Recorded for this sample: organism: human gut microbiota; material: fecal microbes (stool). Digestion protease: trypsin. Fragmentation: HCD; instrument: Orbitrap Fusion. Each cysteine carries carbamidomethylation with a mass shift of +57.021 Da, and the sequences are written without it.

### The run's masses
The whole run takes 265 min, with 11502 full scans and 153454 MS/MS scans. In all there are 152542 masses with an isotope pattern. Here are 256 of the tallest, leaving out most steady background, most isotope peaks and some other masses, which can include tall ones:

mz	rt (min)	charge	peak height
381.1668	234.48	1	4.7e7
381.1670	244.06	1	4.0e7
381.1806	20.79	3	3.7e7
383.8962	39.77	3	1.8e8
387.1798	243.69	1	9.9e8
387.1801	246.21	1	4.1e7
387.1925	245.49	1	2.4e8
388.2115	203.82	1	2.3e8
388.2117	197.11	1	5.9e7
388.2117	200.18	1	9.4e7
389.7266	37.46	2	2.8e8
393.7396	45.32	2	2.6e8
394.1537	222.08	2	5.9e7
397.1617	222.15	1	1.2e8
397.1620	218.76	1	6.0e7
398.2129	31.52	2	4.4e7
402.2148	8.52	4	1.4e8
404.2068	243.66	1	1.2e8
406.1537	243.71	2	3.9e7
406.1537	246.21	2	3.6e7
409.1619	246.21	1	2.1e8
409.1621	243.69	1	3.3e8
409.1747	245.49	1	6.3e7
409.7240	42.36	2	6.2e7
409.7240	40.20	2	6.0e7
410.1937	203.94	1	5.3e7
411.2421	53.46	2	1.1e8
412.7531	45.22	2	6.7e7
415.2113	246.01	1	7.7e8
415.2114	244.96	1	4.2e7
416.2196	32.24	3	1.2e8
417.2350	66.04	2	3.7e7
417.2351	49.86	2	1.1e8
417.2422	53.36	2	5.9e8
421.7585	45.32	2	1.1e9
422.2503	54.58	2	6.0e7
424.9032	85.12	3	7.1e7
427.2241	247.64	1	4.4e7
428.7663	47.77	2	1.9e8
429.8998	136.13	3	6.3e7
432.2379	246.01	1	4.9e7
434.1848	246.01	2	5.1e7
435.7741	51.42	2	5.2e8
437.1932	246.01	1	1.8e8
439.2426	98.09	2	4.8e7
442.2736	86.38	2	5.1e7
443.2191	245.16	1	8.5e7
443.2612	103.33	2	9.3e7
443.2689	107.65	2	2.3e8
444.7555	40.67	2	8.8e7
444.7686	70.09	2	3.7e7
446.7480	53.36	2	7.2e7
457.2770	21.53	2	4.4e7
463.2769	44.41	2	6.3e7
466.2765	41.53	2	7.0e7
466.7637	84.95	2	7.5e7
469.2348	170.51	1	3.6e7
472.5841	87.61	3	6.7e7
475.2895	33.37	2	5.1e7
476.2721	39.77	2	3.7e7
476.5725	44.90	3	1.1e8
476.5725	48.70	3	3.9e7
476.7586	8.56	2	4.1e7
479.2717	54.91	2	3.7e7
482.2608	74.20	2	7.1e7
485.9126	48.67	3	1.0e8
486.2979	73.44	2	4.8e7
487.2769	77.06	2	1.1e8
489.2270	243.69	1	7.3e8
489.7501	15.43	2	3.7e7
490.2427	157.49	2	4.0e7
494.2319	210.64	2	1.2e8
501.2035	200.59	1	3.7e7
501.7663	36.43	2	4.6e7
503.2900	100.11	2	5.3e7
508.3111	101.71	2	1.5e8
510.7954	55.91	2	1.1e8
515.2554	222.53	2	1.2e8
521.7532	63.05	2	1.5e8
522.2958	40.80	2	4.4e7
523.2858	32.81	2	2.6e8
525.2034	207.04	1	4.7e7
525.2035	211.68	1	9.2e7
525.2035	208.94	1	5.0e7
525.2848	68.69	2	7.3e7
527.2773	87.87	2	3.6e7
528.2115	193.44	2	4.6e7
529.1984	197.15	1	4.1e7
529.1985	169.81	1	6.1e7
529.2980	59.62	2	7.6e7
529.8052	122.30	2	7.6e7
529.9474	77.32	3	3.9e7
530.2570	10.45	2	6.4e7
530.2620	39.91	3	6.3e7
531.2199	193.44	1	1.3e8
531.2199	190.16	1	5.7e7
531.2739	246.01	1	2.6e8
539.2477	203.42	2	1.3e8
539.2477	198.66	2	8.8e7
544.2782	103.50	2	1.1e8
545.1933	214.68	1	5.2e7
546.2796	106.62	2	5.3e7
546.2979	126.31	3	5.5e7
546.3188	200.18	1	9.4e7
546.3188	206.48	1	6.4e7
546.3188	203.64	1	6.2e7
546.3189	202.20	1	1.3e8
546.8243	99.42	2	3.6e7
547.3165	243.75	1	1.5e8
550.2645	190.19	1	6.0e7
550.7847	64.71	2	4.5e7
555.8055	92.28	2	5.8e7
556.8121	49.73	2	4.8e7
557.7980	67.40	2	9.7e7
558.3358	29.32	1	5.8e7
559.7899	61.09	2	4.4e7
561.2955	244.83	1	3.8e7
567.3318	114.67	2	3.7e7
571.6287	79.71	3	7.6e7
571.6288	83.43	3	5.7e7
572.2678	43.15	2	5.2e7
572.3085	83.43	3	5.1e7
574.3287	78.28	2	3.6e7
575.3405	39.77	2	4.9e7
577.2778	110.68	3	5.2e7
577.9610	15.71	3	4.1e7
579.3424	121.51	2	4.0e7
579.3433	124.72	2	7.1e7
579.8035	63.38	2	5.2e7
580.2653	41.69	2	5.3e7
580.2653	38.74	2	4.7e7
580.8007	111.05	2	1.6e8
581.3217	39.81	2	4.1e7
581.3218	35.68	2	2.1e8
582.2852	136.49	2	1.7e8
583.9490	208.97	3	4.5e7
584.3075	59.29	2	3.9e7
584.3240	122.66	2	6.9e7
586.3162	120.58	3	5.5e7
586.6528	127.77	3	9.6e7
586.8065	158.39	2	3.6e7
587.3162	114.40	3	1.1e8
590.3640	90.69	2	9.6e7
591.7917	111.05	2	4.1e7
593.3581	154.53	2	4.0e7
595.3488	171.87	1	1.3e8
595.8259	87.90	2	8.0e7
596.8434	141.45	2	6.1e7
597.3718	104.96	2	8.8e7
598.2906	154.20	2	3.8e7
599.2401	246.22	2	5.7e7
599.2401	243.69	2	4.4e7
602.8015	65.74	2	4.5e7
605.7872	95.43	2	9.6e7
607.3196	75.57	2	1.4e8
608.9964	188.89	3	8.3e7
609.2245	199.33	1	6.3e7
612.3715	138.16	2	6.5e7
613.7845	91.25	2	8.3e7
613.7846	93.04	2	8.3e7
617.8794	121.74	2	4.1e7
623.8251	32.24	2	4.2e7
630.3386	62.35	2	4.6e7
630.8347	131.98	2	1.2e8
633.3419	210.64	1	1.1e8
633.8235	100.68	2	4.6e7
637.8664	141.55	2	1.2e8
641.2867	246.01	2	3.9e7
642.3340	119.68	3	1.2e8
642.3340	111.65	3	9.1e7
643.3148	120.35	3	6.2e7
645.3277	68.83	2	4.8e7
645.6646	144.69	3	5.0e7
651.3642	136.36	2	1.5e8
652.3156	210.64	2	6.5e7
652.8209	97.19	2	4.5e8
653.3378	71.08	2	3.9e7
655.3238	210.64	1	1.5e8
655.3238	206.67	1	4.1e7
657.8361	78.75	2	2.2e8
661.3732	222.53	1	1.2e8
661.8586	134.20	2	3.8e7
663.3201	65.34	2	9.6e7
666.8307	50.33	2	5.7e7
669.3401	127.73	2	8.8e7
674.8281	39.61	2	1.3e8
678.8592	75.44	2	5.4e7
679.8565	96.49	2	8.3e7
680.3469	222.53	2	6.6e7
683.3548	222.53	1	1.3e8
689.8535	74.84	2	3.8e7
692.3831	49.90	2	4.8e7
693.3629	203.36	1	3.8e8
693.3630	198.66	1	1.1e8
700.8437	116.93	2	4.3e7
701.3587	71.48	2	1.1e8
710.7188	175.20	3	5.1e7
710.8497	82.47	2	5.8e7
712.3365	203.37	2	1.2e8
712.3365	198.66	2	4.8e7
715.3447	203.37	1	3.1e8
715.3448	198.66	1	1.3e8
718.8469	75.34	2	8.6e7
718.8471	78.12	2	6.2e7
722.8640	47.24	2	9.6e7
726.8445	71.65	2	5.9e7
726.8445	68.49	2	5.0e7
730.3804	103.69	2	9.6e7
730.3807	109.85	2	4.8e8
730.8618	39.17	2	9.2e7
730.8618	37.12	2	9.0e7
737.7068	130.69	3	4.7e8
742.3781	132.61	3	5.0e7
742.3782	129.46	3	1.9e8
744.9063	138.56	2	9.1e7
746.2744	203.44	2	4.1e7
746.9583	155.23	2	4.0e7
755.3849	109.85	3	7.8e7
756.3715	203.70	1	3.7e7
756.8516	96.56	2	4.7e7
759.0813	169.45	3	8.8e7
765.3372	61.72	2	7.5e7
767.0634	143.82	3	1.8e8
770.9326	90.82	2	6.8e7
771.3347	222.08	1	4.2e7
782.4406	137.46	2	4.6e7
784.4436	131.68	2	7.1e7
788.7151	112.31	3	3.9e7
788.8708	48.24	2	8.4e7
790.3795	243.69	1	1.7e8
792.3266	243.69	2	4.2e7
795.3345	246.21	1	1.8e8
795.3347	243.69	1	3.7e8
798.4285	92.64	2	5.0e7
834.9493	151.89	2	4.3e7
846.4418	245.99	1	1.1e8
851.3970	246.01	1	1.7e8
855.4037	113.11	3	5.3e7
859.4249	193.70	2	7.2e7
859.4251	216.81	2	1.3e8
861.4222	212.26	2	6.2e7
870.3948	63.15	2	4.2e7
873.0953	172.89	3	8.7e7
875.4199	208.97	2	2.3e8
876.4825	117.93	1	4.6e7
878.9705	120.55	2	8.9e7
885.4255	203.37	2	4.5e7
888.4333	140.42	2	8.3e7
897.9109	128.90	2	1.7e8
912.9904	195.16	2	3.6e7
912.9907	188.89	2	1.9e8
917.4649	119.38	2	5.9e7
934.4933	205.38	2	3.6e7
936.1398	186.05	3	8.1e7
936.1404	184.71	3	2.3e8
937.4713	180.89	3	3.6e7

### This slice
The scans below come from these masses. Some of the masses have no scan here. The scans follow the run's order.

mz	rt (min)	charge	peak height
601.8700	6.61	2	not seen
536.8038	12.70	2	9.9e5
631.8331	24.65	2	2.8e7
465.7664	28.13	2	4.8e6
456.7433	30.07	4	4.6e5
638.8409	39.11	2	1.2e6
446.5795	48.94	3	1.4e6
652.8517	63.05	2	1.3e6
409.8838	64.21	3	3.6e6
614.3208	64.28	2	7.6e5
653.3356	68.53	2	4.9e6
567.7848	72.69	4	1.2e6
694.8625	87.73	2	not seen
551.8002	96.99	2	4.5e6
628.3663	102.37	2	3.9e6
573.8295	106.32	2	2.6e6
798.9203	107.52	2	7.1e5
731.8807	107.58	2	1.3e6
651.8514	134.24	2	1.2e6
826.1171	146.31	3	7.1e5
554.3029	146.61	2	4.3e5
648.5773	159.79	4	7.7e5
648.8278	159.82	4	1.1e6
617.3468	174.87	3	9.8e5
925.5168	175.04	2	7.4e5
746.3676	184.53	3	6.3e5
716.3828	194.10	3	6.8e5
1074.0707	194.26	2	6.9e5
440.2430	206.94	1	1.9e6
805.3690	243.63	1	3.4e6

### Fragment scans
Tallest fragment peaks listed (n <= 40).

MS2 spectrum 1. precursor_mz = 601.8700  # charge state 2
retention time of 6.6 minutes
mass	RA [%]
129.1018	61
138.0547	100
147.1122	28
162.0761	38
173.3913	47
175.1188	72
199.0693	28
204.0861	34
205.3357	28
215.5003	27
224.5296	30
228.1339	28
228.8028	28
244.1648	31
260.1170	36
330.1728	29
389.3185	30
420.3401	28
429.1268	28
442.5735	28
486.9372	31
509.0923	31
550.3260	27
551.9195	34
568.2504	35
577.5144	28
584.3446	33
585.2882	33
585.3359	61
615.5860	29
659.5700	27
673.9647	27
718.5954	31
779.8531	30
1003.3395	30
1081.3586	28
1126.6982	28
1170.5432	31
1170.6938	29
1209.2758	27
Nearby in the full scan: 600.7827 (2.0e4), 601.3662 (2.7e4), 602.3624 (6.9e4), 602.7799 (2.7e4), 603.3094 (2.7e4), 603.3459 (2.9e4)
Candidate: unidentified

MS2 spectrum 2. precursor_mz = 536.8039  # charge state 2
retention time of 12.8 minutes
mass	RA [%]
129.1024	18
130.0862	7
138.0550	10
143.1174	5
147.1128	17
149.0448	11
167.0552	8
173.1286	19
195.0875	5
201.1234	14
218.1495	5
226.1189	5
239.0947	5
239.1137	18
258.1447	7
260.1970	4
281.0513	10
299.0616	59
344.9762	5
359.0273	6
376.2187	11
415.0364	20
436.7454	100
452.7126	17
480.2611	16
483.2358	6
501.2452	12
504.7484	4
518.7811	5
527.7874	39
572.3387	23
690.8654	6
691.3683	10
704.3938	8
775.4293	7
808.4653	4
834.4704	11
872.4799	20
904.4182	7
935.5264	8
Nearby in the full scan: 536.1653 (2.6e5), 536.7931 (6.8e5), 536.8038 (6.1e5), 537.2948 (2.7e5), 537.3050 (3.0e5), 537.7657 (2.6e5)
Candidate: TIMTIHNLK selected as M+2 (25%); or LSNISPDKAK (25%); or something unlisted (50%)
Annotated peaks for the first candidate: 147.1128 -> y(1) +K | 260.1970 -> y(2) +L | 129.1024 -> y(1)-H2O | 130.0862 -> y(1)-NH3

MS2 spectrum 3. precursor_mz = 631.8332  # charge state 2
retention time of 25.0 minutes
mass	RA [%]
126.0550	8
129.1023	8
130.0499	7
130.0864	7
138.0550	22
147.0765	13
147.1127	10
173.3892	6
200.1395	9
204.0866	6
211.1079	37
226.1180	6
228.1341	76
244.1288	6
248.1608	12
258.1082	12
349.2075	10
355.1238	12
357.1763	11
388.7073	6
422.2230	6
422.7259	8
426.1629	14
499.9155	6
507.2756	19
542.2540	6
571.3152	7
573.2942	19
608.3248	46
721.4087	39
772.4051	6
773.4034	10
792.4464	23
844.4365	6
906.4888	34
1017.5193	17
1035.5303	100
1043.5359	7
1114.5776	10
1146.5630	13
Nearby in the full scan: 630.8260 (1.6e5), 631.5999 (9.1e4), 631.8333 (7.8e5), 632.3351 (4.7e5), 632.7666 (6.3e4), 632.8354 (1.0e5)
Candidate: VQENALTGTTTK (99%)
Annotated peaks: 147.1127 -> y(1) +K | 248.1608 -> y(2) +T | 349.2075 -> y(3) +T | 507.2756 -> y(5) +GT | 608.3248 -> y(6) +T | 721.4087 -> y(7) +L | 792.4464 -> y(8) +A | 906.4888 -> y(9) +N | 1035.5303 -> y(10) +E | 228.1341 -> b(2) +VQ | 357.1763 -> b(3) +E | 542.2540 -> b(5) +NA | 129.1023 -> y(1)-H2O | 130.0864 -> y(1)-NH3 | 1017.5193 -> y(10)-H2O | 1146.5630 -> y(11)-NH3 | 573.2942 -> y(11)-H2O^2+ | 211.1079 -> b(2)-NH3 | 200.1395 -> a(2) | 258.1082 -> QE internal

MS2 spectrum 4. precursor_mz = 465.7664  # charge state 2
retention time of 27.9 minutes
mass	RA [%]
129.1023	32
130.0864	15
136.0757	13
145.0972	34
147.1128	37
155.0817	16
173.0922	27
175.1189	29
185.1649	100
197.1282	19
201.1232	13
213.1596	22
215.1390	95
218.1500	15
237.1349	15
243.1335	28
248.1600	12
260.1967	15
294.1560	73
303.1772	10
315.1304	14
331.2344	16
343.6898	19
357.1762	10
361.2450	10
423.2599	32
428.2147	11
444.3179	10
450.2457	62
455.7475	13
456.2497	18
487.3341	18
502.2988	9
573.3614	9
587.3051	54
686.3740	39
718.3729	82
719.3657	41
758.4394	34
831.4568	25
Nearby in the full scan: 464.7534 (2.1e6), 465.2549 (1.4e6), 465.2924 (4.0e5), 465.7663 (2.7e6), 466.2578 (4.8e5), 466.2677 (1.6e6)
Candidate: VLGNGELTK (90%)
Annotated peaks: 147.1128 -> y(1) +K | 248.1600 -> y(2) +T | 361.2450 -> y(3) +L | 718.3729 -> y(7) | 831.4568 -> y(8) +L | 213.1596 -> b(2) +VL | 129.1023 -> y(1)-H2O | 130.0864 -> y(1)-NH3 | 237.1349 -> y(4)-NH3^2+ | 185.1649 -> a(2)
Probable co-eluting peptide: ATANEILAK (2+), giving 173.0922 -> b(2) | 218.1500 -> y(2) | 331.2344 -> y(3) | 444.3179 -> y(4) | 573.3614 -> y(5) | 758.4394 -> y(7)

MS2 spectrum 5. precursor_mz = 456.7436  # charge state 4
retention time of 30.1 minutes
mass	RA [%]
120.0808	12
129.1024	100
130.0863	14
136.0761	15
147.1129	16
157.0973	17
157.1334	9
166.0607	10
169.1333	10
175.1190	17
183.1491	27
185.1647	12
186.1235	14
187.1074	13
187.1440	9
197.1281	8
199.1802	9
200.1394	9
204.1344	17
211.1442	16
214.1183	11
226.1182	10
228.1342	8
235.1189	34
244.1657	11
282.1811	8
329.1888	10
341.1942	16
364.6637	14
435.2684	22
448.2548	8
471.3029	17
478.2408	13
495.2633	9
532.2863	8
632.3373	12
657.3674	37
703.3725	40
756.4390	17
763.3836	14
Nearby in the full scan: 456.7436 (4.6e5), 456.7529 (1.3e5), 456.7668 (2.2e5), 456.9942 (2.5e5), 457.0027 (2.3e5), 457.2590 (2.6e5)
Candidate: none found

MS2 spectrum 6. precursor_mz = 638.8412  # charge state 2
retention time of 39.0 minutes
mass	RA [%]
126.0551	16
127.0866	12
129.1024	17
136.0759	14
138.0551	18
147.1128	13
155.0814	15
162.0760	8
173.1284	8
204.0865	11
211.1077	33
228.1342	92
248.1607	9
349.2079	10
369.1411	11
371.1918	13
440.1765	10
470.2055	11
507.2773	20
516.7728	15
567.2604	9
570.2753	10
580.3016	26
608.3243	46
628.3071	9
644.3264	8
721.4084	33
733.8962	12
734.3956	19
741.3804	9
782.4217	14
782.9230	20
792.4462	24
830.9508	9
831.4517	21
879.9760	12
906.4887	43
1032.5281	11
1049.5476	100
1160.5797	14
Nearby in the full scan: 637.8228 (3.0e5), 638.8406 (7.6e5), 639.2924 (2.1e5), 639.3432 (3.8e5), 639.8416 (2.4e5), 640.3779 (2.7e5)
Against scan 3, this peptide measures about 14.02 Da heavier. Recurring here: that scan's y(1), y(2), y(3), y(5), y(6), y(7), y(8) and y(9). Shifted by that mass: scan 3's b(3) to 371.1918, y(10) to 1049.5476.
Candidate: VQE(me)NALTGTTTK (90%)
Annotated peaks: 147.1128 -> y(1) +K | 248.1607 -> y(2) +T | 349.2079 -> y(3) +T | 507.2773 -> y(5) +GT | 608.3243 -> y(6) +T | 721.4084 -> y(7) +L | 792.4462 -> y(8) +A | 906.4887 -> y(9) +N | 1049.5476 -> y(10) +E(me) | 228.1342 -> b(2) +VQ | 371.1918 -> b(3) +E(me) | 129.1024 -> y(1)-H2O | 1032.5281 -> y(10)-NH3 | 1160.5797 -> y(11)-NH3 | 580.3016 -> y(11)-H2O^2+ | 211.1077 -> b(2)-NH3

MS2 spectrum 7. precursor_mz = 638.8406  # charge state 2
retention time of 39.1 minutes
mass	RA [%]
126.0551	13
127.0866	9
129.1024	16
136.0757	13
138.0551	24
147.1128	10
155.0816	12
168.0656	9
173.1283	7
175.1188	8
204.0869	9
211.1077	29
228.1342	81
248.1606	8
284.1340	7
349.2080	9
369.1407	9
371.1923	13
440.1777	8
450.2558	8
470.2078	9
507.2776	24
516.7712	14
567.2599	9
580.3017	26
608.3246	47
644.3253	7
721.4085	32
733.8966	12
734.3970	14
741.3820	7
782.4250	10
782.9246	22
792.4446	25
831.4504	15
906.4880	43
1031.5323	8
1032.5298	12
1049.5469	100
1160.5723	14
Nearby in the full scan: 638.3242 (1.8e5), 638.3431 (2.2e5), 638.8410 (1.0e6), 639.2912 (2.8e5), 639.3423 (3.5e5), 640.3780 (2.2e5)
Same precursor as scan 6 and at about the same time. Recurring here: that scan's y(2), y(3), y(5), y(6), y(7), y(8), y(9) and y(10).
Candidate: VQE(me)NALTGTTTK (90%)
Annotated peaks: 147.1128 -> y(1) +K | 248.1606 -> y(2) +T | 349.2080 -> y(3) +T | 450.2558 -> y(4) +T | 507.2776 -> y(5) +G | 608.3246 -> y(6) +T | 721.4085 -> y(7) +L | 792.4446 -> y(8) +A | 906.4880 -> y(9) +N | 1049.5469 -> y(10) +E(me) | 228.1342 -> b(2) +VQ | 371.1923 -> b(3) +E(me) | 129.1024 -> y(1)-H2O | 1031.5323 -> y(10)-H2O | 1032.5298 -> y(10)-NH3 | 1160.5723 -> y(11)-NH3 | 580.3017 -> y(11)-H2O^2+ | 211.1077 -> b(2)-NH3

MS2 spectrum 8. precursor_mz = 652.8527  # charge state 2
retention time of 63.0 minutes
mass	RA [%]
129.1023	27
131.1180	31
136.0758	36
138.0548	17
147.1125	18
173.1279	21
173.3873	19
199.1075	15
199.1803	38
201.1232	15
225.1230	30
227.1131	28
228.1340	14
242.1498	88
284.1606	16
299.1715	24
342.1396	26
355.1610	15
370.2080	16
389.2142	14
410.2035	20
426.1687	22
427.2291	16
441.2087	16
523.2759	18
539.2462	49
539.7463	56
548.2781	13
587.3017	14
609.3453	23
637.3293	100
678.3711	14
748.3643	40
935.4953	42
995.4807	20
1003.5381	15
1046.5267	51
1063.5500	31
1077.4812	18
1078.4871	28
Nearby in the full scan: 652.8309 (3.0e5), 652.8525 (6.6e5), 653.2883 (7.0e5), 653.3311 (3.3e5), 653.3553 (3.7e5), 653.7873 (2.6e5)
Candidate: LQQGLQPVVDHA (99%)
Annotated peaks: 227.1131 -> y(2) +HA | 342.1396 -> y(3) +D | 441.2087 -> y(4) +V | 637.3293 -> y(6) +PV | 935.4953 -> y(9) +GLQ | 1063.5500 -> y(10) +Q | 242.1498 -> b(2) +LQ | 370.2080 -> b(3) +Q | 427.2291 -> b(4) +G | 748.3643 -> y(7)-NH3 | 1046.5267 -> y(10)-NH3 | 523.2759 -> y(10)-H2O^2+ | 587.3017 -> y(11)-H2O^2+ | 225.1230 -> b(2)-NH3 | 410.2035 -> b(4)-NH3 | 299.1715 -> QGL internal | 548.2781 -> PVVDH internal

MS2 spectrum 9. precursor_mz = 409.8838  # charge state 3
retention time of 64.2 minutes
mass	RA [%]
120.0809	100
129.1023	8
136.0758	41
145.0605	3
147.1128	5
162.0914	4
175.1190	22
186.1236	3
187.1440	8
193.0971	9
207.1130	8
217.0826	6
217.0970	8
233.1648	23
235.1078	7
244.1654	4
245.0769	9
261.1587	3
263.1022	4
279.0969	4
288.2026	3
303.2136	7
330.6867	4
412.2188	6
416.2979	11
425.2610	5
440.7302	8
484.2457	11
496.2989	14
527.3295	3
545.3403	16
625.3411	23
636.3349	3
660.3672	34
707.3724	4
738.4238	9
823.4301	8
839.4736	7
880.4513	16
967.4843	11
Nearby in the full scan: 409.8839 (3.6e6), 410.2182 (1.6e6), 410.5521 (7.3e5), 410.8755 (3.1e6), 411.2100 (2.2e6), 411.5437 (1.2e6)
Candidate: LFSGYTDGVIR (75%); or LFSGYDTGVIR (20%)
Annotated peaks for the first candidate: 175.1190 -> y(1) +R | 288.2026 -> y(2) +I | 660.3672 -> y(6) | 330.6867 -> y(6)^2+ | 823.4301 -> y(7) +Y | 412.2188 -> y(7)^2+ | 880.4513 -> y(8) +G | 440.7302 -> y(8)^2+ | 967.4843 -> y(9) +S | 484.2457 -> y(9)^2+ | 261.1587 -> b(2) +LF | 233.1648 -> a(2) | 145.0605 -> SG internal | 207.1130 -> FS-CO internal | 217.0826 -> TD internal | 217.0970 -> FS-H2O internal | 235.1078 -> FS internal | 120.0809 -> imm. F | 136.0758 -> imm. Y

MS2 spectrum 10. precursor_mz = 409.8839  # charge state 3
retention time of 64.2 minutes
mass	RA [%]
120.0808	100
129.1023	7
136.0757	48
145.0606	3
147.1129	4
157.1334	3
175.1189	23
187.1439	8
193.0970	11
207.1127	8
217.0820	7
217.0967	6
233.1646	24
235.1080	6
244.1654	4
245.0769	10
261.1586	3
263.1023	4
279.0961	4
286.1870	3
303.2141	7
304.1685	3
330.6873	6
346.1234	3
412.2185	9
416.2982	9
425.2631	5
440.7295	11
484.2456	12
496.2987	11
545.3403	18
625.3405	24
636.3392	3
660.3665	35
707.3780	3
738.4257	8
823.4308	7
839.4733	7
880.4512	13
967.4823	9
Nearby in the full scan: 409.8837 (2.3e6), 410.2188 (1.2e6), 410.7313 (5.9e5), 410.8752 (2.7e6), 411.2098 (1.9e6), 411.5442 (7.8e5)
Candidate: LFSGYTDGVIR (95%)
Annotated peaks: 175.1189 -> y(1) +R | 660.3665 -> y(6) | 330.6873 -> y(6)^2+ | 823.4308 -> y(7) +Y | 412.2185 -> y(7)^2+ | 880.4512 -> y(8) +G | 440.7295 -> y(8)^2+ | 967.4823 -> y(9) +S | 484.2456 -> y(9)^2+ | 261.1586 -> b(2) +LF | 233.1646 -> a(2) | 145.0606 -> SG internal | 207.1127 -> FS-CO internal | 217.0820 -> TD internal | 217.0967 -> FS-H2O internal | 235.1080 -> FS internal | 120.0808 -> imm. F | 136.0757 -> imm. Y

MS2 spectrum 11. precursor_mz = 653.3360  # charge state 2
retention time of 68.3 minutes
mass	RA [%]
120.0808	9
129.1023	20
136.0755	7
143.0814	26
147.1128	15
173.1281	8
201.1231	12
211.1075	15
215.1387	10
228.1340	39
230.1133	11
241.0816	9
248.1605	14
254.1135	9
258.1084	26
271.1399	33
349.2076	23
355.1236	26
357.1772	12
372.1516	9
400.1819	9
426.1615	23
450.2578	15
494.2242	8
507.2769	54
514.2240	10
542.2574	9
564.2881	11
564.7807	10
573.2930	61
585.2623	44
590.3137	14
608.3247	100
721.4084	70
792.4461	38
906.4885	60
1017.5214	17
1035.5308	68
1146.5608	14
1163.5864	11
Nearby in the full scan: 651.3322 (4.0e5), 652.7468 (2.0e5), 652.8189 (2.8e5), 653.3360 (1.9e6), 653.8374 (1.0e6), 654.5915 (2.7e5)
Relative to scan 3, this peptide measures about 43.01 Da heavier. Shared peaks include that scan's y(2), y(3), y(5), y(6), y(7), y(8), y(9) and y(10). Shifted by that mass: scan 3's b(2) to 271.1399, b(3) to 400.1819, b(5) to 585.2623.
Candidate: (carb)-VQENALTGTTTK (90%)
Annotated peaks: 147.1128 -> y(1) +K | 248.1605 -> y(2) +T | 349.2076 -> y(3) +T | 450.2578 -> y(4) +T | 507.2769 -> y(5) +G | 608.3247 -> y(6) +T | 721.4084 -> y(7) +L | 792.4461 -> y(8) +A | 906.4885 -> y(9) +N | 1035.5308 -> y(10) +E | 1163.5864 -> y(11) +Q | 143.0814 -> b(1) +(carb)-V | 271.1399 -> b(2) +Q | 400.1819 -> b(3) +E | 514.2240 -> b(4) +N | 585.2623 -> b(5) +A | 129.1023 -> y(1)-H2O | 590.3137 -> y(6)-H2O | 1017.5214 -> y(10)-H2O | 1146.5608 -> y(11)-NH3 | 573.2930 -> y(11)-H2O^2+ | 254.1135 -> b(2)-NH3 | 215.1387 -> LT internal | 230.1133 -> QE-CO internal | 258.1084 -> QE internal | 372.1516 -> QEN internal

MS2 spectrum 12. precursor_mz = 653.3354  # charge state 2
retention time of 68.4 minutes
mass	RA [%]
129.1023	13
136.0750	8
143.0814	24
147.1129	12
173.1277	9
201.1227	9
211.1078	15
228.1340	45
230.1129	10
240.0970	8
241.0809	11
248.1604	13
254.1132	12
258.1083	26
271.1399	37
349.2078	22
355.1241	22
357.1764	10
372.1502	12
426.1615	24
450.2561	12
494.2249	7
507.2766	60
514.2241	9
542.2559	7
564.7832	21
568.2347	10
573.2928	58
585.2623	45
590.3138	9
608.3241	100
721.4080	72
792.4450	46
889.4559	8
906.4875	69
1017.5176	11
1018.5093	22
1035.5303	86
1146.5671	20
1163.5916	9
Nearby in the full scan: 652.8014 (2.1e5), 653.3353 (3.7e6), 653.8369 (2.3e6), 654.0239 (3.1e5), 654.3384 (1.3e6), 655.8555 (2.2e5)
Same precursor as scan 11 and at about the same time. The peaks in common include scan 11's y(4), y(5), y(6), y(7), y(8), y(9), y(10) and y(11).
Candidate: (carb)-VQENALTGTTTK (75%); or something unlisted (25%)
Annotated peaks: 147.1129 -> y(1) +K | 248.1604 -> y(2) +T | 349.2078 -> y(3) +T | 450.2561 -> y(4) +T | 507.2766 -> y(5) +G | 608.3241 -> y(6) +T | 721.4080 -> y(7) +L | 792.4450 -> y(8) +A | 906.4875 -> y(9) +N | 1035.5303 -> y(10) +E | 1163.5916 -> y(11) +Q | 143.0814 -> b(1) +(carb)-V | 271.1399 -> b(2) +Q | 514.2241 -> b(4) +EN | 585.2623 -> b(5) +A | 129.1023 -> y(1)-H2O | 590.3138 -> y(6)-H2O | 889.4559 -> y(9)-NH3 | 1017.5176 -> y(10)-H2O | 1018.5093 -> y(10)-NH3 | 1146.5671 -> y(11)-NH3 | 573.2928 -> y(11)-H2O^2+ | 254.1132 -> b(2)-NH3 | 568.2347 -> b(5)-NH3 | 230.1129 -> QE-CO internal | 240.0970 -> QE-H2O internal | 258.1083 -> QE internal | 372.1502 -> QEN internal

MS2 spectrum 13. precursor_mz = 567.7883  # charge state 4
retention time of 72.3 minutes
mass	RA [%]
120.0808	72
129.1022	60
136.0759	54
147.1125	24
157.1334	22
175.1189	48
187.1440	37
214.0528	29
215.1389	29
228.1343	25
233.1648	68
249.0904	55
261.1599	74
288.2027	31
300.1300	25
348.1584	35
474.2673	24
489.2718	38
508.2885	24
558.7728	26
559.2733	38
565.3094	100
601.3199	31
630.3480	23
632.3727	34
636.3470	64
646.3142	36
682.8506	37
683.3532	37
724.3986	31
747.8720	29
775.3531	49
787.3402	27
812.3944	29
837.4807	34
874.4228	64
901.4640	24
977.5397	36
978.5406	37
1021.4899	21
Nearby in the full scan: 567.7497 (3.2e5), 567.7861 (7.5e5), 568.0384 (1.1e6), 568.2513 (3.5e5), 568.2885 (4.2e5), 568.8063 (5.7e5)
Candidate: FKELQEEYSHPHLETVGPK (90%)
Annotated peaks: 147.1125 -> y(1) +K | 630.3480 -> y(6) | 977.5397 -> y(9) +PHL | 489.2718 -> y(9)^2+ | 601.3199 -> y(11)^2+ +SH | 682.8506 -> y(12)^2+ +Y | 129.1022 -> y(1)-H2O | 120.0808 -> imm. F | 136.0759 -> imm. Y | 683.3532 -> y(12)^2+ M+1 | 978.5406 -> y(9) M+1

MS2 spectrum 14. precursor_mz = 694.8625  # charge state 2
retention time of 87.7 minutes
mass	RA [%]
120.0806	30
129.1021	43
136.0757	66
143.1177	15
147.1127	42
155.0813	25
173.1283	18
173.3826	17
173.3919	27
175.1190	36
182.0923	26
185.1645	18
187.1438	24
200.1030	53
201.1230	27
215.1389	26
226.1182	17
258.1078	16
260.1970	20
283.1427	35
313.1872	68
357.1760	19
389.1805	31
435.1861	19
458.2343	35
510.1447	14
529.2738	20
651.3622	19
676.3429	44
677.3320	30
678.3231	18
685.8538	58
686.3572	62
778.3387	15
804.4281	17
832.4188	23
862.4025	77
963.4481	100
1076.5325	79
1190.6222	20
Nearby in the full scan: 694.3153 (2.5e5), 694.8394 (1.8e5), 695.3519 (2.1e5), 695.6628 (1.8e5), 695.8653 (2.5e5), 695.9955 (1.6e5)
Candidate: QAIITGEFAPGER (99%)
Annotated peaks: 175.1190 -> y(1) +R | 458.2343 -> y(4) +PGE | 529.2738 -> y(5) +A | 676.3429 -> y(6) +F | 862.4025 -> y(8) +GE | 963.4481 -> y(9) +T | 1076.5325 -> y(10) +I | 200.1030 -> b(2) +QA | 313.1872 -> b(3) +I | 182.0923 -> b(2)-H2O | 685.8538 -> parent-H2O^2+ | 686.3572 -> parent-NH3^2+ | 155.0813 -> PG internal | 187.1438 -> IT-CO internal | 215.1389 -> IT internal | 226.1182 -> APG internal | 435.1861 -> TGEF internal | 120.0806 -> imm. F

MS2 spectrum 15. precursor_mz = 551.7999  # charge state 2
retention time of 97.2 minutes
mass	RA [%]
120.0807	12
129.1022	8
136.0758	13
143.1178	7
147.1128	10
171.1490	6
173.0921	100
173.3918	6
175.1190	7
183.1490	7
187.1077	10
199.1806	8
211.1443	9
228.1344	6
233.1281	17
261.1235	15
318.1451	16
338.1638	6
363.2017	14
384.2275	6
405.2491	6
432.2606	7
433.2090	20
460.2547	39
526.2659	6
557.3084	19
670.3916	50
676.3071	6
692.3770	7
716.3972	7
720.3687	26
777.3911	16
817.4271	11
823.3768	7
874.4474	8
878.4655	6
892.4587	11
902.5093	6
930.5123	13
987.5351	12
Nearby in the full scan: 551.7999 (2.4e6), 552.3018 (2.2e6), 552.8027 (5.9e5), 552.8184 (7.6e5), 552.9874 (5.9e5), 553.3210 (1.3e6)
Candidate: IPPPPPAPYGP (99%)
Annotated peaks: 173.0921 -> y(2) +GP | 433.2090 -> y(4) +PY | 892.4587 -> y(9) | 211.1443 -> b(2) +IP | 405.2491 -> b(4) +PP | 670.3916 -> b(7) +PPA | 930.5123 -> b(9) +PY | 987.5351 -> b(10) +G | 318.1451 -> y(3)-H2O | 183.1490 -> a(2) | 902.5093 -> a(9) | 233.1281 -> PY-CO internal | 261.1235 -> PY internal | 363.2017 -> PPPA internal | 460.2547 -> PPPPA internal | 526.2659 -> PPAPY internal | 557.3084 -> PPPPPA internal | 136.0758 -> imm. Y

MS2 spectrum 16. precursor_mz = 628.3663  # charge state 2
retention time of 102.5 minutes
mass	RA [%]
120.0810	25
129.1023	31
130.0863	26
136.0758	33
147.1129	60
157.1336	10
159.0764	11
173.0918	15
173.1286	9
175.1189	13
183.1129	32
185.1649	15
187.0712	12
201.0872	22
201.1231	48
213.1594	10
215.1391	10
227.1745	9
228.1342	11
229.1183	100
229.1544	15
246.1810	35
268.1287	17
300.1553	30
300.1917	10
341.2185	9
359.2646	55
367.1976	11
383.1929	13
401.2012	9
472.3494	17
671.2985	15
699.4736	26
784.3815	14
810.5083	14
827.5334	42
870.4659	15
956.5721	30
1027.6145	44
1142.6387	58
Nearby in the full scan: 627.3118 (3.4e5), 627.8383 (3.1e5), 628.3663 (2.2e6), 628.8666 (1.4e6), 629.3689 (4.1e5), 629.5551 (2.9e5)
Candidate: IDVDNNLILVK (99%)
Annotated peaks: 147.1129 -> y(1) +K | 246.1810 -> y(2) +V | 359.2646 -> y(3) +L | 472.3494 -> y(4) +I | 699.4736 -> y(6) +NL | 1027.6145 -> y(9) +VDN | 1142.6387 -> y(10) +D | 229.1183 -> b(2) +ID | 671.2985 -> b(6) | 784.3815 -> b(7) +L | 129.1023 -> y(1)-H2O | 130.0863 -> y(1)-NH3 | 229.1544 -> y(2)-NH3 | 201.1231 -> a(2) | 300.1917 -> a(3) | 185.1649 -> LV-CO internal | 213.1594 -> LV internal | 227.1745 -> LI internal | 228.1342 -> NL internal | 341.2185 -> NLI internal

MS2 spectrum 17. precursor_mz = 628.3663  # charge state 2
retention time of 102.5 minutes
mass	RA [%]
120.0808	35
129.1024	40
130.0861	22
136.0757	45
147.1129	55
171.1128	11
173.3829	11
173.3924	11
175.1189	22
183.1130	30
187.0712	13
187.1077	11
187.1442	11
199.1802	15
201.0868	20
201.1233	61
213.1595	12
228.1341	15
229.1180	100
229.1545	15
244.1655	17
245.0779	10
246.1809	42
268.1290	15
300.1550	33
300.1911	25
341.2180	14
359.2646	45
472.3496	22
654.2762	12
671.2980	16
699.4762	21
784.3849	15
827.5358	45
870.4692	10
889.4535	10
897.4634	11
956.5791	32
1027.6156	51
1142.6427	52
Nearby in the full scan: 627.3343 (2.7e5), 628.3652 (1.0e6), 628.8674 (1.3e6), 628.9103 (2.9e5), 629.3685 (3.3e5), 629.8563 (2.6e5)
Same precursor as scan 16 and at about the same time. The peaks in common include scan 16's b(7), y(1), y(2), y(3), y(4), y(6), y(9) and y(10).
Candidate: IDVDNNLILVK (99%)
Annotated peaks: 147.1129 -> y(1) +K | 246.1809 -> y(2) +V | 359.2646 -> y(3) +L | 472.3496 -> y(4) +I | 699.4762 -> y(6) +NL | 1027.6156 -> y(9) +VDN | 1142.6427 -> y(10) +D | 229.1180 -> b(2) +ID | 671.2980 -> b(6) | 784.3849 -> b(7) +L | 897.4634 -> b(8) +I | 129.1024 -> y(1)-H2O | 130.0861 -> y(1)-NH3 | 229.1545 -> y(2)-NH3 | 654.2762 -> b(6)-NH3 | 201.1233 -> a(2) | 300.1911 -> a(3) | 213.1595 -> LV internal | 228.1341 -> NL internal | 341.2180 -> NLI internal

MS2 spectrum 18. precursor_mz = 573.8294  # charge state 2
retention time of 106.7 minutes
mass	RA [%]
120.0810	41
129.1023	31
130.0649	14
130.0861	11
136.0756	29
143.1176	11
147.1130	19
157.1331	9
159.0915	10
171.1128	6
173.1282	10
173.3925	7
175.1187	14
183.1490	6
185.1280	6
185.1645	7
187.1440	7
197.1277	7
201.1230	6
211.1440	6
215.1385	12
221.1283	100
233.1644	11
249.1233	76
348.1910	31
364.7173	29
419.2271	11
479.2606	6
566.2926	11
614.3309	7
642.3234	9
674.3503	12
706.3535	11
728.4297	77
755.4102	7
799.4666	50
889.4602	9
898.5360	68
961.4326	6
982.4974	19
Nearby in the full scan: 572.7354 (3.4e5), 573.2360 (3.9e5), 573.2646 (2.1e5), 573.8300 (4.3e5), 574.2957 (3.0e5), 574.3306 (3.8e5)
Candidate: TFVAPLETIR (90%)
Annotated peaks: 175.1187 -> y(1) +R | 728.4297 -> y(6) | 364.7173 -> y(6)^2+ | 799.4666 -> y(7) +A | 898.5360 -> y(8) +V | 249.1233 -> b(2) +TF | 348.1910 -> b(3) +V | 419.2271 -> b(4) +A | 221.1283 -> a(2) | 143.1176 -> VA-CO internal | 171.1128 -> VA internal | 183.1490 -> PL-CO internal | 187.1440 -> TI-CO internal | 197.1277 -> TI-H2O internal | 211.1440 -> PL internal | 215.1385 -> TI internal | 120.0810 -> imm. F

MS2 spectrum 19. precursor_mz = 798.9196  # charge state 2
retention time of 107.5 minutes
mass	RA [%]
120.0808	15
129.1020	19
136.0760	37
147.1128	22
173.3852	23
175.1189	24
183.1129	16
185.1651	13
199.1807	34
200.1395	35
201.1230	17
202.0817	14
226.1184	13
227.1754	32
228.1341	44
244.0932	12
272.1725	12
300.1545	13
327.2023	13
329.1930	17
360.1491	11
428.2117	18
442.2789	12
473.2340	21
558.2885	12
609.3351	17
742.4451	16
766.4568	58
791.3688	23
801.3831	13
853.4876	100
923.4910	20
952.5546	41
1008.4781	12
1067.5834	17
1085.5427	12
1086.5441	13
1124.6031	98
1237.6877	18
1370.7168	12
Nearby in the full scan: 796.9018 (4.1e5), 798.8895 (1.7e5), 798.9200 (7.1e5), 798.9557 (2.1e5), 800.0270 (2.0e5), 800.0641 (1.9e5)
Candidate: ASSNLGDVSPNILGPR (99%)
Annotated peaks: 175.1189 -> y(1) +R | 272.1725 -> y(2) +P | 329.1930 -> y(3) +G | 442.2789 -> y(4) +L | 766.4568 -> y(7) +PNI | 853.4876 -> y(8) +S | 952.5546 -> y(9) +V | 1067.5834 -> y(10) +D | 1124.6031 -> y(11) +G | 1237.6877 -> y(12) +L | 360.1491 -> b(4) | 473.2340 -> b(5) +L | 199.1807 -> IL-CO internal | 200.1395 -> NL-CO internal | 202.0817 -> SN internal | 227.1754 -> IL internal | 228.1341 -> NL internal

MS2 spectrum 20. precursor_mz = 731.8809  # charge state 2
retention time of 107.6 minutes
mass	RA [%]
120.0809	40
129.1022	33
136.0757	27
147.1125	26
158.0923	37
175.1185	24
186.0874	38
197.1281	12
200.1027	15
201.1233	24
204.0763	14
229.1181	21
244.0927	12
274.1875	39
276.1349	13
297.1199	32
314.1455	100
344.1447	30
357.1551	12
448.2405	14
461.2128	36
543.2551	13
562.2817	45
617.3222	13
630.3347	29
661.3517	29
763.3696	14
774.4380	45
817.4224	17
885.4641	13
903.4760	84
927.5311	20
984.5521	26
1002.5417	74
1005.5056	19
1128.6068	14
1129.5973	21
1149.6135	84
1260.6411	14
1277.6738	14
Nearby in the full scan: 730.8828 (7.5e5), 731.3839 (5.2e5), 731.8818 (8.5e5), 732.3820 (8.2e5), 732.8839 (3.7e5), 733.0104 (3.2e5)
Candidate: NAQFVELVNETAK (99%)
Annotated peaks: 147.1125 -> y(1) +K | 448.2405 -> y(4) +ETA | 562.2817 -> y(5) +N | 661.3517 -> y(6) +V | 774.4380 -> y(7) +L | 903.4760 -> y(8) +E | 1002.5417 -> y(9) +V | 1149.6135 -> y(10) +F | 1277.6738 -> y(11) +Q | 186.0874 -> b(2) +NA | 314.1455 -> b(3) +Q | 461.2128 -> b(4) +F | 129.1022 -> y(1)-H2O | 201.1233 -> y(2)-NH3 | 885.4641 -> y(8)-H2O | 1260.6411 -> y(11)-NH3 | 630.3347 -> y(11)-H2O^2+ | 297.1199 -> b(3)-NH3 | 543.2551 -> b(5)-NH3 | 158.0923 -> a(2) | 200.1027 -> AQ internal | 229.1181 -> VE internal | 244.0927 -> NE internal | 276.1349 -> QF internal | 120.0809 -> imm. F

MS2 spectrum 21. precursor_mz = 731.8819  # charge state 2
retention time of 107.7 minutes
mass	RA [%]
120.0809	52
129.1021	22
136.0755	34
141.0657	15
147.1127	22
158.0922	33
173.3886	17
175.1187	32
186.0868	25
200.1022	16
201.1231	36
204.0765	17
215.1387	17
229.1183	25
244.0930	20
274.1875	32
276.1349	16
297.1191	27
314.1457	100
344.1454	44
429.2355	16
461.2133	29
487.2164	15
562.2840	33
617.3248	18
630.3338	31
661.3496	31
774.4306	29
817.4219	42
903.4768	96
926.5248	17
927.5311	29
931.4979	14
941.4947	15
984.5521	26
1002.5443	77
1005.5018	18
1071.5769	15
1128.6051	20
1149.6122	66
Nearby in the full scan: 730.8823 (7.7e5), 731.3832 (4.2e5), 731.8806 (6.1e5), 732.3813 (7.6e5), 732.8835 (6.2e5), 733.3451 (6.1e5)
Same precursor as scan 20 and at about the same time. Recurring here: that scan's b(4), y(1), y(5), y(6), y(7), y(8), y(9) and y(10).
Candidate: NAQFVELVNETAK (99%)
Annotated peaks: 147.1127 -> y(1) +K | 562.2840 -> y(5) | 661.3496 -> y(6) +V | 774.4306 -> y(7) +L | 903.4768 -> y(8) +E | 1002.5443 -> y(9) +V | 1149.6122 -> y(10) +F | 186.0868 -> b(2) +NA | 314.1457 -> b(3) +Q | 461.2133 -> b(4) +F | 129.1021 -> y(1)-H2O | 201.1231 -> y(2)-NH3 | 630.3338 -> y(11)-H2O^2+ | 297.1191 -> b(3)-NH3 | 158.0922 -> a(2) | 200.1022 -> AQ internal | 229.1183 -> VE internal | 244.0930 -> NE internal | 276.1349 -> QF internal | 120.0809 -> imm. F

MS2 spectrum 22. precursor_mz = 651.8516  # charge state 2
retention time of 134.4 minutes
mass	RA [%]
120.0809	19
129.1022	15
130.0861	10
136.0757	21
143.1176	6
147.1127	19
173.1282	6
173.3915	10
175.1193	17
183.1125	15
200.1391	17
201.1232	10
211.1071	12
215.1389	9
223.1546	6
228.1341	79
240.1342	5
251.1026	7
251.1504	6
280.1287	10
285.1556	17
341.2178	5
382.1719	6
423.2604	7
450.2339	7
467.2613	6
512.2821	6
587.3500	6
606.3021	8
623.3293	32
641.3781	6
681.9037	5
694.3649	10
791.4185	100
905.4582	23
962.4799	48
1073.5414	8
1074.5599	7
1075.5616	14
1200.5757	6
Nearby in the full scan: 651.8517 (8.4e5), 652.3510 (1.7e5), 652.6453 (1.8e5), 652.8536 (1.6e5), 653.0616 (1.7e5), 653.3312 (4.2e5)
Candidate: LNIGNPAPFGFR (99%)
Annotated peaks: 175.1193 -> y(1) +R | 623.3293 -> y(5) | 694.3649 -> y(6) +A | 791.4185 -> y(7) +P | 905.4582 -> y(8) +N | 962.4799 -> y(9) +G | 1075.5616 -> y(10) +I | 228.1341 -> b(2) +LN | 341.2178 -> b(3) +I | 512.2821 -> b(5) +GN | 606.3021 -> y(5)-NH3 | 211.1071 -> b(2)-NH3 | 200.1391 -> a(2) | 285.1556 -> NIG internal | 120.0809 -> imm. F

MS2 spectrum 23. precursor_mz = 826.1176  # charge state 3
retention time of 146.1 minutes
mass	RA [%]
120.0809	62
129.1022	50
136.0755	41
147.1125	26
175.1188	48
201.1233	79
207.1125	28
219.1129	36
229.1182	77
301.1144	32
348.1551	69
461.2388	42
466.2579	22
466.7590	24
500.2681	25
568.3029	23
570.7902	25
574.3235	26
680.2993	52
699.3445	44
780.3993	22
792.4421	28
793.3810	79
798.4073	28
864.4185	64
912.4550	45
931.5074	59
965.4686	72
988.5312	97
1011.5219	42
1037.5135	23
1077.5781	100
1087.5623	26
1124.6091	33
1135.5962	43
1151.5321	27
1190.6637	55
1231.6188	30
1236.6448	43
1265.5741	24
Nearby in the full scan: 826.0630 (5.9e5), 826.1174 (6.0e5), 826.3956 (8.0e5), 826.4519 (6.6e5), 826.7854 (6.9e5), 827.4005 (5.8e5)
Candidate: VETGIIKPGM(ox)VVTFGPSGLTTEVK (90%)
Annotated peaks: 147.1125 -> y(1) +K | 931.5074 -> y(9) | 466.2579 -> y(9)^2+ | 988.5312 -> y(10) +G | 1135.5962 -> y(11) +F | 568.3029 -> y(11)^2+ | 1236.6448 -> y(12) +T | 1124.6091 -> y(22)^2+ | 229.1182 -> b(2) +VE | 500.2681 -> b(5) +TGI | 129.1022 -> y(1)-H2O | 201.1233 -> a(2) | 120.0809 -> imm. F | 466.7590 -> y(9)^2+ M+1

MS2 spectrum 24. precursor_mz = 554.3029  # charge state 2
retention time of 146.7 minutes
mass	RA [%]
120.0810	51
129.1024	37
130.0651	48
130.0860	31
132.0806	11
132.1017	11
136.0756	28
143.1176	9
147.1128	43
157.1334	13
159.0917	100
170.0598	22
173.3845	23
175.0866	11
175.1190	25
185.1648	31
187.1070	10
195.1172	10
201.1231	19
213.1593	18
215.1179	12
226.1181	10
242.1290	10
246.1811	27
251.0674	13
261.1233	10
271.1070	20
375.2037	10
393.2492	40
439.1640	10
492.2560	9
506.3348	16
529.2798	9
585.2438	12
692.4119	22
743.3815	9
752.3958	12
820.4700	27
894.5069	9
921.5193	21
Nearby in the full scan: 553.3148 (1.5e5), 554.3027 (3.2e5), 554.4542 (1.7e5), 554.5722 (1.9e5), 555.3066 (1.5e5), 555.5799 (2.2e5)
Candidate: WTQWIFVK (99%)
Annotated peaks: 147.1128 -> y(1) +K | 246.1811 -> y(2) +V | 393.2492 -> y(3) +F | 506.3348 -> y(4) +I | 692.4119 -> y(5) +W | 820.4700 -> y(6) +Q | 921.5193 -> y(7) +T | 129.1024 -> y(1)-H2O | 130.0860 -> y(1)-NH3 | 585.2438 -> b(4)-NH3 | 529.2798 -> TQWI internal | 120.0810 -> imm. F | 159.0917 -> imm. W

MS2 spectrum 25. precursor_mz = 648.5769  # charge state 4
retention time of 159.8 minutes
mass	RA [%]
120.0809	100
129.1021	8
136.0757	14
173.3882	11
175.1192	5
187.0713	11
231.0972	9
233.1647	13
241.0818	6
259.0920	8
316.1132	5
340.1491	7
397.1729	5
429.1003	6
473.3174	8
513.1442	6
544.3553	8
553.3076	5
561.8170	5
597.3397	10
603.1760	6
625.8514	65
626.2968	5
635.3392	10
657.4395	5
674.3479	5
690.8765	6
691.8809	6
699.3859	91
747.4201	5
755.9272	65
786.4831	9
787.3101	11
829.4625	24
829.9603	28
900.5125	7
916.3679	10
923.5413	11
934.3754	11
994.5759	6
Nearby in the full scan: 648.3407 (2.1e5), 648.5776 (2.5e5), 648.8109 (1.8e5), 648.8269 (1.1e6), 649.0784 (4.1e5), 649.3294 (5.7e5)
Candidate: EEVGEENFFLFGAQAHEIAGLRK (99%)
Annotated peaks: 473.3174 -> y(4) | 544.3553 -> y(5) +A | 657.4395 -> y(6) +I | 786.4831 -> y(7) +E | 923.5413 -> y(8) +H | 994.5759 -> y(9) +A | 561.8170 -> y(10)^2+ +Q | 597.3397 -> y(11)^2+ +A | 625.8514 -> y(12)^2+ +G | 699.3859 -> y(13)^2+ +F | 755.9272 -> y(14)^2+ +L | 829.4625 -> y(15)^2+ +F | 553.3076 -> y(15)^3+ | 259.0920 -> b(2) +EE | 787.3101 -> b(7) | 934.3754 -> b(8) +F | 129.1021 -> y(1)-H2O | 690.8765 -> y(13)-NH3^2+ | 747.4201 -> y(14)-NH3^2+ | 241.0818 -> b(2)-H2O | 340.1491 -> b(3)-H2O | 397.1729 -> b(4)-H2O | 916.3679 -> b(8)-H2O | 231.0972 -> a(2) | 187.0713 -> GE internal | 316.1132 -> GEE internal | 120.0809 -> imm. F | 829.9603 -> y(15)^2+ M+1

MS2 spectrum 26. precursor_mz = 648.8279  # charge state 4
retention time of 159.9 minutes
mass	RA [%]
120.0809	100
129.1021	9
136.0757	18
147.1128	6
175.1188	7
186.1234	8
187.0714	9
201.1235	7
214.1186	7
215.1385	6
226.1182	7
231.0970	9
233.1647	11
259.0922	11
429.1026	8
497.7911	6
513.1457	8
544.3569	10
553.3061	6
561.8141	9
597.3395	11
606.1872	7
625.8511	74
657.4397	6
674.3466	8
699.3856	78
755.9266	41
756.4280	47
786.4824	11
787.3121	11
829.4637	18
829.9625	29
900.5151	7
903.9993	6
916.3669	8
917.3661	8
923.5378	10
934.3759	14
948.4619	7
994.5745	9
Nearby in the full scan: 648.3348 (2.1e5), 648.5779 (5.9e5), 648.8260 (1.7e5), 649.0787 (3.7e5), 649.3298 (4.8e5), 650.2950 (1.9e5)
Candidate: EEVGEENFFLFGAQAHEIAGLRK selected as M+1 (99%)
Annotated peaks: 147.1128 -> y(1) +K | 544.3569 -> y(5) | 657.4397 -> y(6) +I | 786.4824 -> y(7) +E | 923.5378 -> y(8) +H | 994.5745 -> y(9) +A | 497.7911 -> y(9)^2+ | 597.3395 -> y(11)^2+ +AQ | 625.8511 -> y(12)^2+ +G | 699.3856 -> y(13)^2+ +F | 755.9266 -> y(14)^2+ +L | 829.4637 -> y(15)^2+ +F | 553.3061 -> y(15)^3+ | 259.0922 -> b(2) +EE | 787.3121 -> b(7) | 934.3759 -> b(8) +F | 129.1021 -> y(1)-H2O | 916.3669 -> b(8)-H2O | 231.0970 -> a(2) | 187.0714 -> GE internal | 120.0809 -> imm. F | 756.4280 -> y(14)^2+ M+1 | 829.9625 -> y(15)^2+ M+1 | 917.3661 -> b(8)-H2O M+1

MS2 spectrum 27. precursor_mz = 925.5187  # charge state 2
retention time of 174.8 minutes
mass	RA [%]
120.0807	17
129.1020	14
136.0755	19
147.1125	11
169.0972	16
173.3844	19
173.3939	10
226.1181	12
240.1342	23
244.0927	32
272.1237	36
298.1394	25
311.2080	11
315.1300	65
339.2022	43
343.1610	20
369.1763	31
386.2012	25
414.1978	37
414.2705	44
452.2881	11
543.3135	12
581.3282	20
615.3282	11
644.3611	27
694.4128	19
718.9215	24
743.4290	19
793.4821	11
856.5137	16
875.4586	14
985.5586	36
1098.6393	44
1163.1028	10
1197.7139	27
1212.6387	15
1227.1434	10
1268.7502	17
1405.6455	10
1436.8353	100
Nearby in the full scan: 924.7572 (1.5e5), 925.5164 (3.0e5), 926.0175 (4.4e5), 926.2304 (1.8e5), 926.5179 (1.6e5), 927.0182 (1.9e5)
Candidate: VGDAAPAAVIELVTEPVAK (99%)
Annotated peaks: 147.1125 -> y(1) +K | 414.2705 -> y(4) +PVA | 543.3135 -> y(5) +E | 644.3611 -> y(6) +T | 743.4290 -> y(7) +V | 856.5137 -> y(8) +L | 985.5586 -> y(9) +E | 1098.6393 -> y(10) +I | 1197.7139 -> y(11) +V | 1268.7502 -> y(12) +A | 1436.8353 -> y(14) +PA | 718.9215 -> y(14)^2+ | 272.1237 -> b(3) +VGD | 343.1610 -> b(4) +A | 414.1978 -> b(5) +A | 129.1020 -> a(2) | 386.2012 -> a(5) | 169.0972 -> AP internal | 240.1342 -> AAP internal | 244.0927 -> GDA internal | 315.1300 -> GDAA internal | 339.2022 -> PAAV internal | 452.2881 -> PAAVI internal | 581.3282 -> PAAVIE internal

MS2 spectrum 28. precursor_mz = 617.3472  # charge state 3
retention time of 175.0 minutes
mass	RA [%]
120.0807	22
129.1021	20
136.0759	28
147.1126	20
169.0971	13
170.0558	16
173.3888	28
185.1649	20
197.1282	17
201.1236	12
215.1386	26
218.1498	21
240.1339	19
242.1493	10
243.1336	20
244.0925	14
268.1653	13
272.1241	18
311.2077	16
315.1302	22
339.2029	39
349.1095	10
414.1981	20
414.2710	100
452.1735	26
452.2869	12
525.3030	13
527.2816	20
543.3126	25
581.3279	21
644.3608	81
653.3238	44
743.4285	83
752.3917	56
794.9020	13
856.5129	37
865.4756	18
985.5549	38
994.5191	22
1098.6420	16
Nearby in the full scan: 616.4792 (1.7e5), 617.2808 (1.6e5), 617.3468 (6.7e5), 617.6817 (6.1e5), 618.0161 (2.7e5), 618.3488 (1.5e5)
Same neutral mass as scan 27, at another charge and at about the same time. Shared peaks include scan 27's y(1), y(4), y(5), y(6), y(7), y(8), y(9) and y(10).
Candidate: VGDAAPAAVIELVTEPVAK (99%)
Annotated peaks: 147.1126 -> y(1) +K | 218.1498 -> y(2) +A | 414.2710 -> y(4) +PV | 543.3126 -> y(5) +E | 644.3608 -> y(6) +T | 743.4285 -> y(7) +V | 856.5129 -> y(8) +L | 985.5549 -> y(9) +E | 1098.6420 -> y(10) +I | 272.1241 -> b(3) +VGD | 414.1981 -> b(5) +AA | 653.3238 -> b(8) +PAA | 752.3917 -> b(9) +V | 865.4756 -> b(10) +I | 994.5191 -> b(11) +E | 201.1236 -> y(2)-NH3 | 525.3030 -> y(5)-H2O | 129.1021 -> a(2) | 169.0971 -> AP internal | 197.1282 -> PV internal | 215.1386 -> IE-CO internal | 240.1339 -> AAP internal | 242.1493 -> AAV internal | 243.1336 -> IE internal | 244.0925 -> GDA internal | 268.1653 -> PVA internal | 315.1302 -> GDAA internal | 339.2029 -> PAAV internal | 452.2869 -> PAAVI internal | 581.3279 -> PAAVIE internal

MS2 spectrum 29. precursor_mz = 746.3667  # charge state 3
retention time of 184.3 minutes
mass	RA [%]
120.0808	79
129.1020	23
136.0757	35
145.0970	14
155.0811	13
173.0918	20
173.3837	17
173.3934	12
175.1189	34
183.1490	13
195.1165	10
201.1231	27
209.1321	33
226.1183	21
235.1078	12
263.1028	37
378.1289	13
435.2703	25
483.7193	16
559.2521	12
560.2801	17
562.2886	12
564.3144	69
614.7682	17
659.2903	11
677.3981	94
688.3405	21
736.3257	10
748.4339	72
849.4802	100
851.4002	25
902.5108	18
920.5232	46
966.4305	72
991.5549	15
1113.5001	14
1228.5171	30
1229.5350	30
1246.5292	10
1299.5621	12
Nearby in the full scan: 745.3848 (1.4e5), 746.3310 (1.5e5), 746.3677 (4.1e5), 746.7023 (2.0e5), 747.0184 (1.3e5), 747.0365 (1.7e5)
Candidate: EPTLHQYDFDAATAIEFLR (90%)
Annotated peaks: 175.1189 -> y(1) +R | 435.2703 -> y(3) +FL | 564.3144 -> y(4) +E | 677.3981 -> y(5) +I | 748.4339 -> y(6) +A | 849.4802 -> y(7) +T | 920.5232 -> y(8) +A | 991.5549 -> y(9) +A | 1246.5292 -> b(10) | 659.2903 -> b(11)^2+ +A | 902.5108 -> y(8)-H2O | 560.2801 -> b(5)-H2O | 688.3405 -> b(6)-H2O | 851.4002 -> b(7)-H2O | 966.4305 -> b(8)-H2O | 483.7193 -> b(8)-H2O^2+ | 1113.5001 -> b(9)-H2O | 1228.5171 -> b(10)-H2O | 614.7682 -> b(10)-H2O^2+ | 1299.5621 -> b(11)-H2O | 736.3257 -> b(13)-H2O^2+ | 145.0970 -> AT-CO internal | 155.0811 -> AT-H2O internal | 173.0918 -> AT internal | 235.1078 -> DF-CO internal | 263.1028 -> DF internal | 378.1289 -> DFD internal | 120.0808 -> imm. F | 136.0757 -> imm. Y

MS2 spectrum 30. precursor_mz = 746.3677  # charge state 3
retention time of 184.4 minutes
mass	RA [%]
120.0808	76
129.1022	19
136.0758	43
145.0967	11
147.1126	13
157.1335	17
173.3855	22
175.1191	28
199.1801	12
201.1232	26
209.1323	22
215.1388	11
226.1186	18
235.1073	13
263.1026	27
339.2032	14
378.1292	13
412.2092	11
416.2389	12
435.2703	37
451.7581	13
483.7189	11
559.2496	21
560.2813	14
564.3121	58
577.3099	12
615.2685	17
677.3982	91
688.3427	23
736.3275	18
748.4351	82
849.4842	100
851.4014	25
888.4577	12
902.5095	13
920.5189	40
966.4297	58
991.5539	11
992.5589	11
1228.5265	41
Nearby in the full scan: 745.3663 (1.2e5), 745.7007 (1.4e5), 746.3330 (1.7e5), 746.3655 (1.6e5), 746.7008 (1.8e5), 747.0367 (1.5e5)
The same precursor as scan 29 and at about the same time. Shared peaks include scan 29's y(1), y(3), y(4), y(5), y(6), y(7), y(8) and y(9).
Candidate: EPTLHQYDFDAATAIEFLR (90%)
Annotated peaks: 175.1191 -> y(1) +R | 435.2703 -> y(3) +FL | 564.3121 -> y(4) +E | 677.3982 -> y(5) +I | 339.2032 -> y(5)^2+ | 748.4351 -> y(6) +A | 849.4842 -> y(7) +T | 920.5189 -> y(8) +A | 991.5539 -> y(9) +A | 416.2389 -> y(7)-H2O^2+ | 902.5095 -> y(8)-H2O | 451.7581 -> y(8)-H2O^2+ | 560.2813 -> b(5)-H2O | 688.3427 -> b(6)-H2O | 851.4014 -> b(7)-H2O | 966.4297 -> b(8)-H2O | 483.7189 -> b(8)-H2O^2+ | 1228.5265 -> b(10)-H2O | 736.3275 -> b(13)-H2O^2+ | 215.1388 -> TL internal | 235.1073 -> DF-CO internal | 263.1026 -> DF internal | 378.1292 -> DFD internal | 577.3099 -> PTLHQ internal | 120.0808 -> imm. F | 136.0758 -> imm. Y | 992.5589 -> y(9) M+1

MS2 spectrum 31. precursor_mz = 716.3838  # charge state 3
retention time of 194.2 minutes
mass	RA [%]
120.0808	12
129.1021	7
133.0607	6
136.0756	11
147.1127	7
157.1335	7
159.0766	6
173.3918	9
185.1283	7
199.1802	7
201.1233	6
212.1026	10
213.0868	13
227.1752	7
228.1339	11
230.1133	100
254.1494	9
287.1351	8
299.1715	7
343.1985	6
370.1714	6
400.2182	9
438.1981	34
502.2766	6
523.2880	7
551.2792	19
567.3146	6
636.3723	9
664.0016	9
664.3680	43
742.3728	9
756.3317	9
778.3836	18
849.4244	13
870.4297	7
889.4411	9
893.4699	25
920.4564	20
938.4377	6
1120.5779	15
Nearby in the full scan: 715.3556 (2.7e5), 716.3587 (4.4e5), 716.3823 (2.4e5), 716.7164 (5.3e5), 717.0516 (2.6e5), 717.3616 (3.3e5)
Candidate: SAQLGDAVQLASLPPAGDILPN (90%)
Annotated peaks: 133.0607 -> y(1) +N | 230.1133 -> y(2) +P | 343.1985 -> y(3) +L | 893.4699 -> y(9) | 159.0766 -> b(2) +SA | 287.1351 -> b(3) +Q | 400.2182 -> b(4) +L | 742.3728 -> b(8) | 870.4297 -> b(9) +Q | 212.1026 -> y(2)-H2O | 213.0868 -> y(2)-NH3 | 299.1715 -> QLG internal | 438.1981 -> PPAGD internal | 551.2792 -> PPAGDI internal | 567.3146 -> PAGDIL internal

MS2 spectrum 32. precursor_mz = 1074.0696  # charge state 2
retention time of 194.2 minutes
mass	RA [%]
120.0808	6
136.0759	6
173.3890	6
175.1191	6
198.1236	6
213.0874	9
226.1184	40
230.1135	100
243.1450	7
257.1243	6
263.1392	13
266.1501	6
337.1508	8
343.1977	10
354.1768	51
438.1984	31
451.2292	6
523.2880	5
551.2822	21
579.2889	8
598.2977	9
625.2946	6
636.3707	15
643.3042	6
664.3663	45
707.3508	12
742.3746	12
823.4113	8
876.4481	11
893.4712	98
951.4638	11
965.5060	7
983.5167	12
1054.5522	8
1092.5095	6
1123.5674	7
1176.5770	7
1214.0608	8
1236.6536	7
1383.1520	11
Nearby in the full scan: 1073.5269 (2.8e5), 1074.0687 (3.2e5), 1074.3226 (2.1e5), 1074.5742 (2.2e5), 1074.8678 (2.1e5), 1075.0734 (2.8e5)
The same neutral mass as scan 31, at another charge and at about the same time. Recurring here: that scan's b(8), y(2), y(3) and y(9).
Candidate: SAQLGDAVQLASLPPAGDILPN (90%)
Annotated peaks: 230.1135 -> y(2) +PN | 343.1977 -> y(3) +L | 893.4712 -> y(9) | 643.3042 -> b(7) | 742.3746 -> b(8) +V | 983.5167 -> b(10) +QL | 1054.5522 -> b(11) +A | 213.0874 -> y(2)-NH3 | 876.4481 -> y(9)-NH3 | 625.2946 -> b(7)-H2O | 965.5060 -> b(10)-H2O | 1123.5674 -> b(12)-H2O | 1236.6536 -> b(13)-H2O | 226.1184 -> PAG internal | 266.1501 -> PPA internal | 438.1984 -> PPAGD internal | 551.2822 -> PPAGDI internal

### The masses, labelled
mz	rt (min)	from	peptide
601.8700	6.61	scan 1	unknown
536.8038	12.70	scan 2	TIMTIHNLK selected as M+2 (only a guess)
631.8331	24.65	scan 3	VQENALTGTTTK
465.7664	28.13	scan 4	VLGNGELTK
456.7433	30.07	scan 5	unknown
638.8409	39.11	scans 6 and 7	VQE(me)NALTGTTTK
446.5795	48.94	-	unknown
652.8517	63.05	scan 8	LQQGLQPVVDHA
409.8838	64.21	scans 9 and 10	LFSGYTDGVIR
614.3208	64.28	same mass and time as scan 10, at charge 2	LFSGYTDGVIR
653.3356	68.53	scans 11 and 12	(carb)-VQENALTGTTTK
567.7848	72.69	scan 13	FKELQEEYSHPHLETVGPK
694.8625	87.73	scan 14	QAIITGEFAPGER
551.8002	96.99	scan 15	IPPPPPAPYGP
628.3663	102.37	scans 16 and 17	IDVDNNLILVK
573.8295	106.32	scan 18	TFVAPLETIR
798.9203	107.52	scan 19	ASSNLGDVSPNILGPR
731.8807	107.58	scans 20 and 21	NAQFVELVNETAK
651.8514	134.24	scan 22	LNIGNPAPFGFR
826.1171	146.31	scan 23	VETGIIKPGM(ox)VVTFGPSGLTTEVK
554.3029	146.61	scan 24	WTQWIFVK
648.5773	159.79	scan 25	EEVGEENFFLFGAQAHEIAGLRK
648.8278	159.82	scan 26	EEVGEENFFLFGAQAHEIAGLRK selected as M+1
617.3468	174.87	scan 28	VGDAAPAAVIELVTEPVAK
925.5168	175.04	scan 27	VGDAAPAAVIELVTEPVAK
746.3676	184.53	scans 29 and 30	EPTLHQYDFDAATAIEFLR
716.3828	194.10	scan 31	SAQLGDAVQLASLPPAGDILPN
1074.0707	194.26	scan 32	SAQLGDAVQLASLPPAGDILPN
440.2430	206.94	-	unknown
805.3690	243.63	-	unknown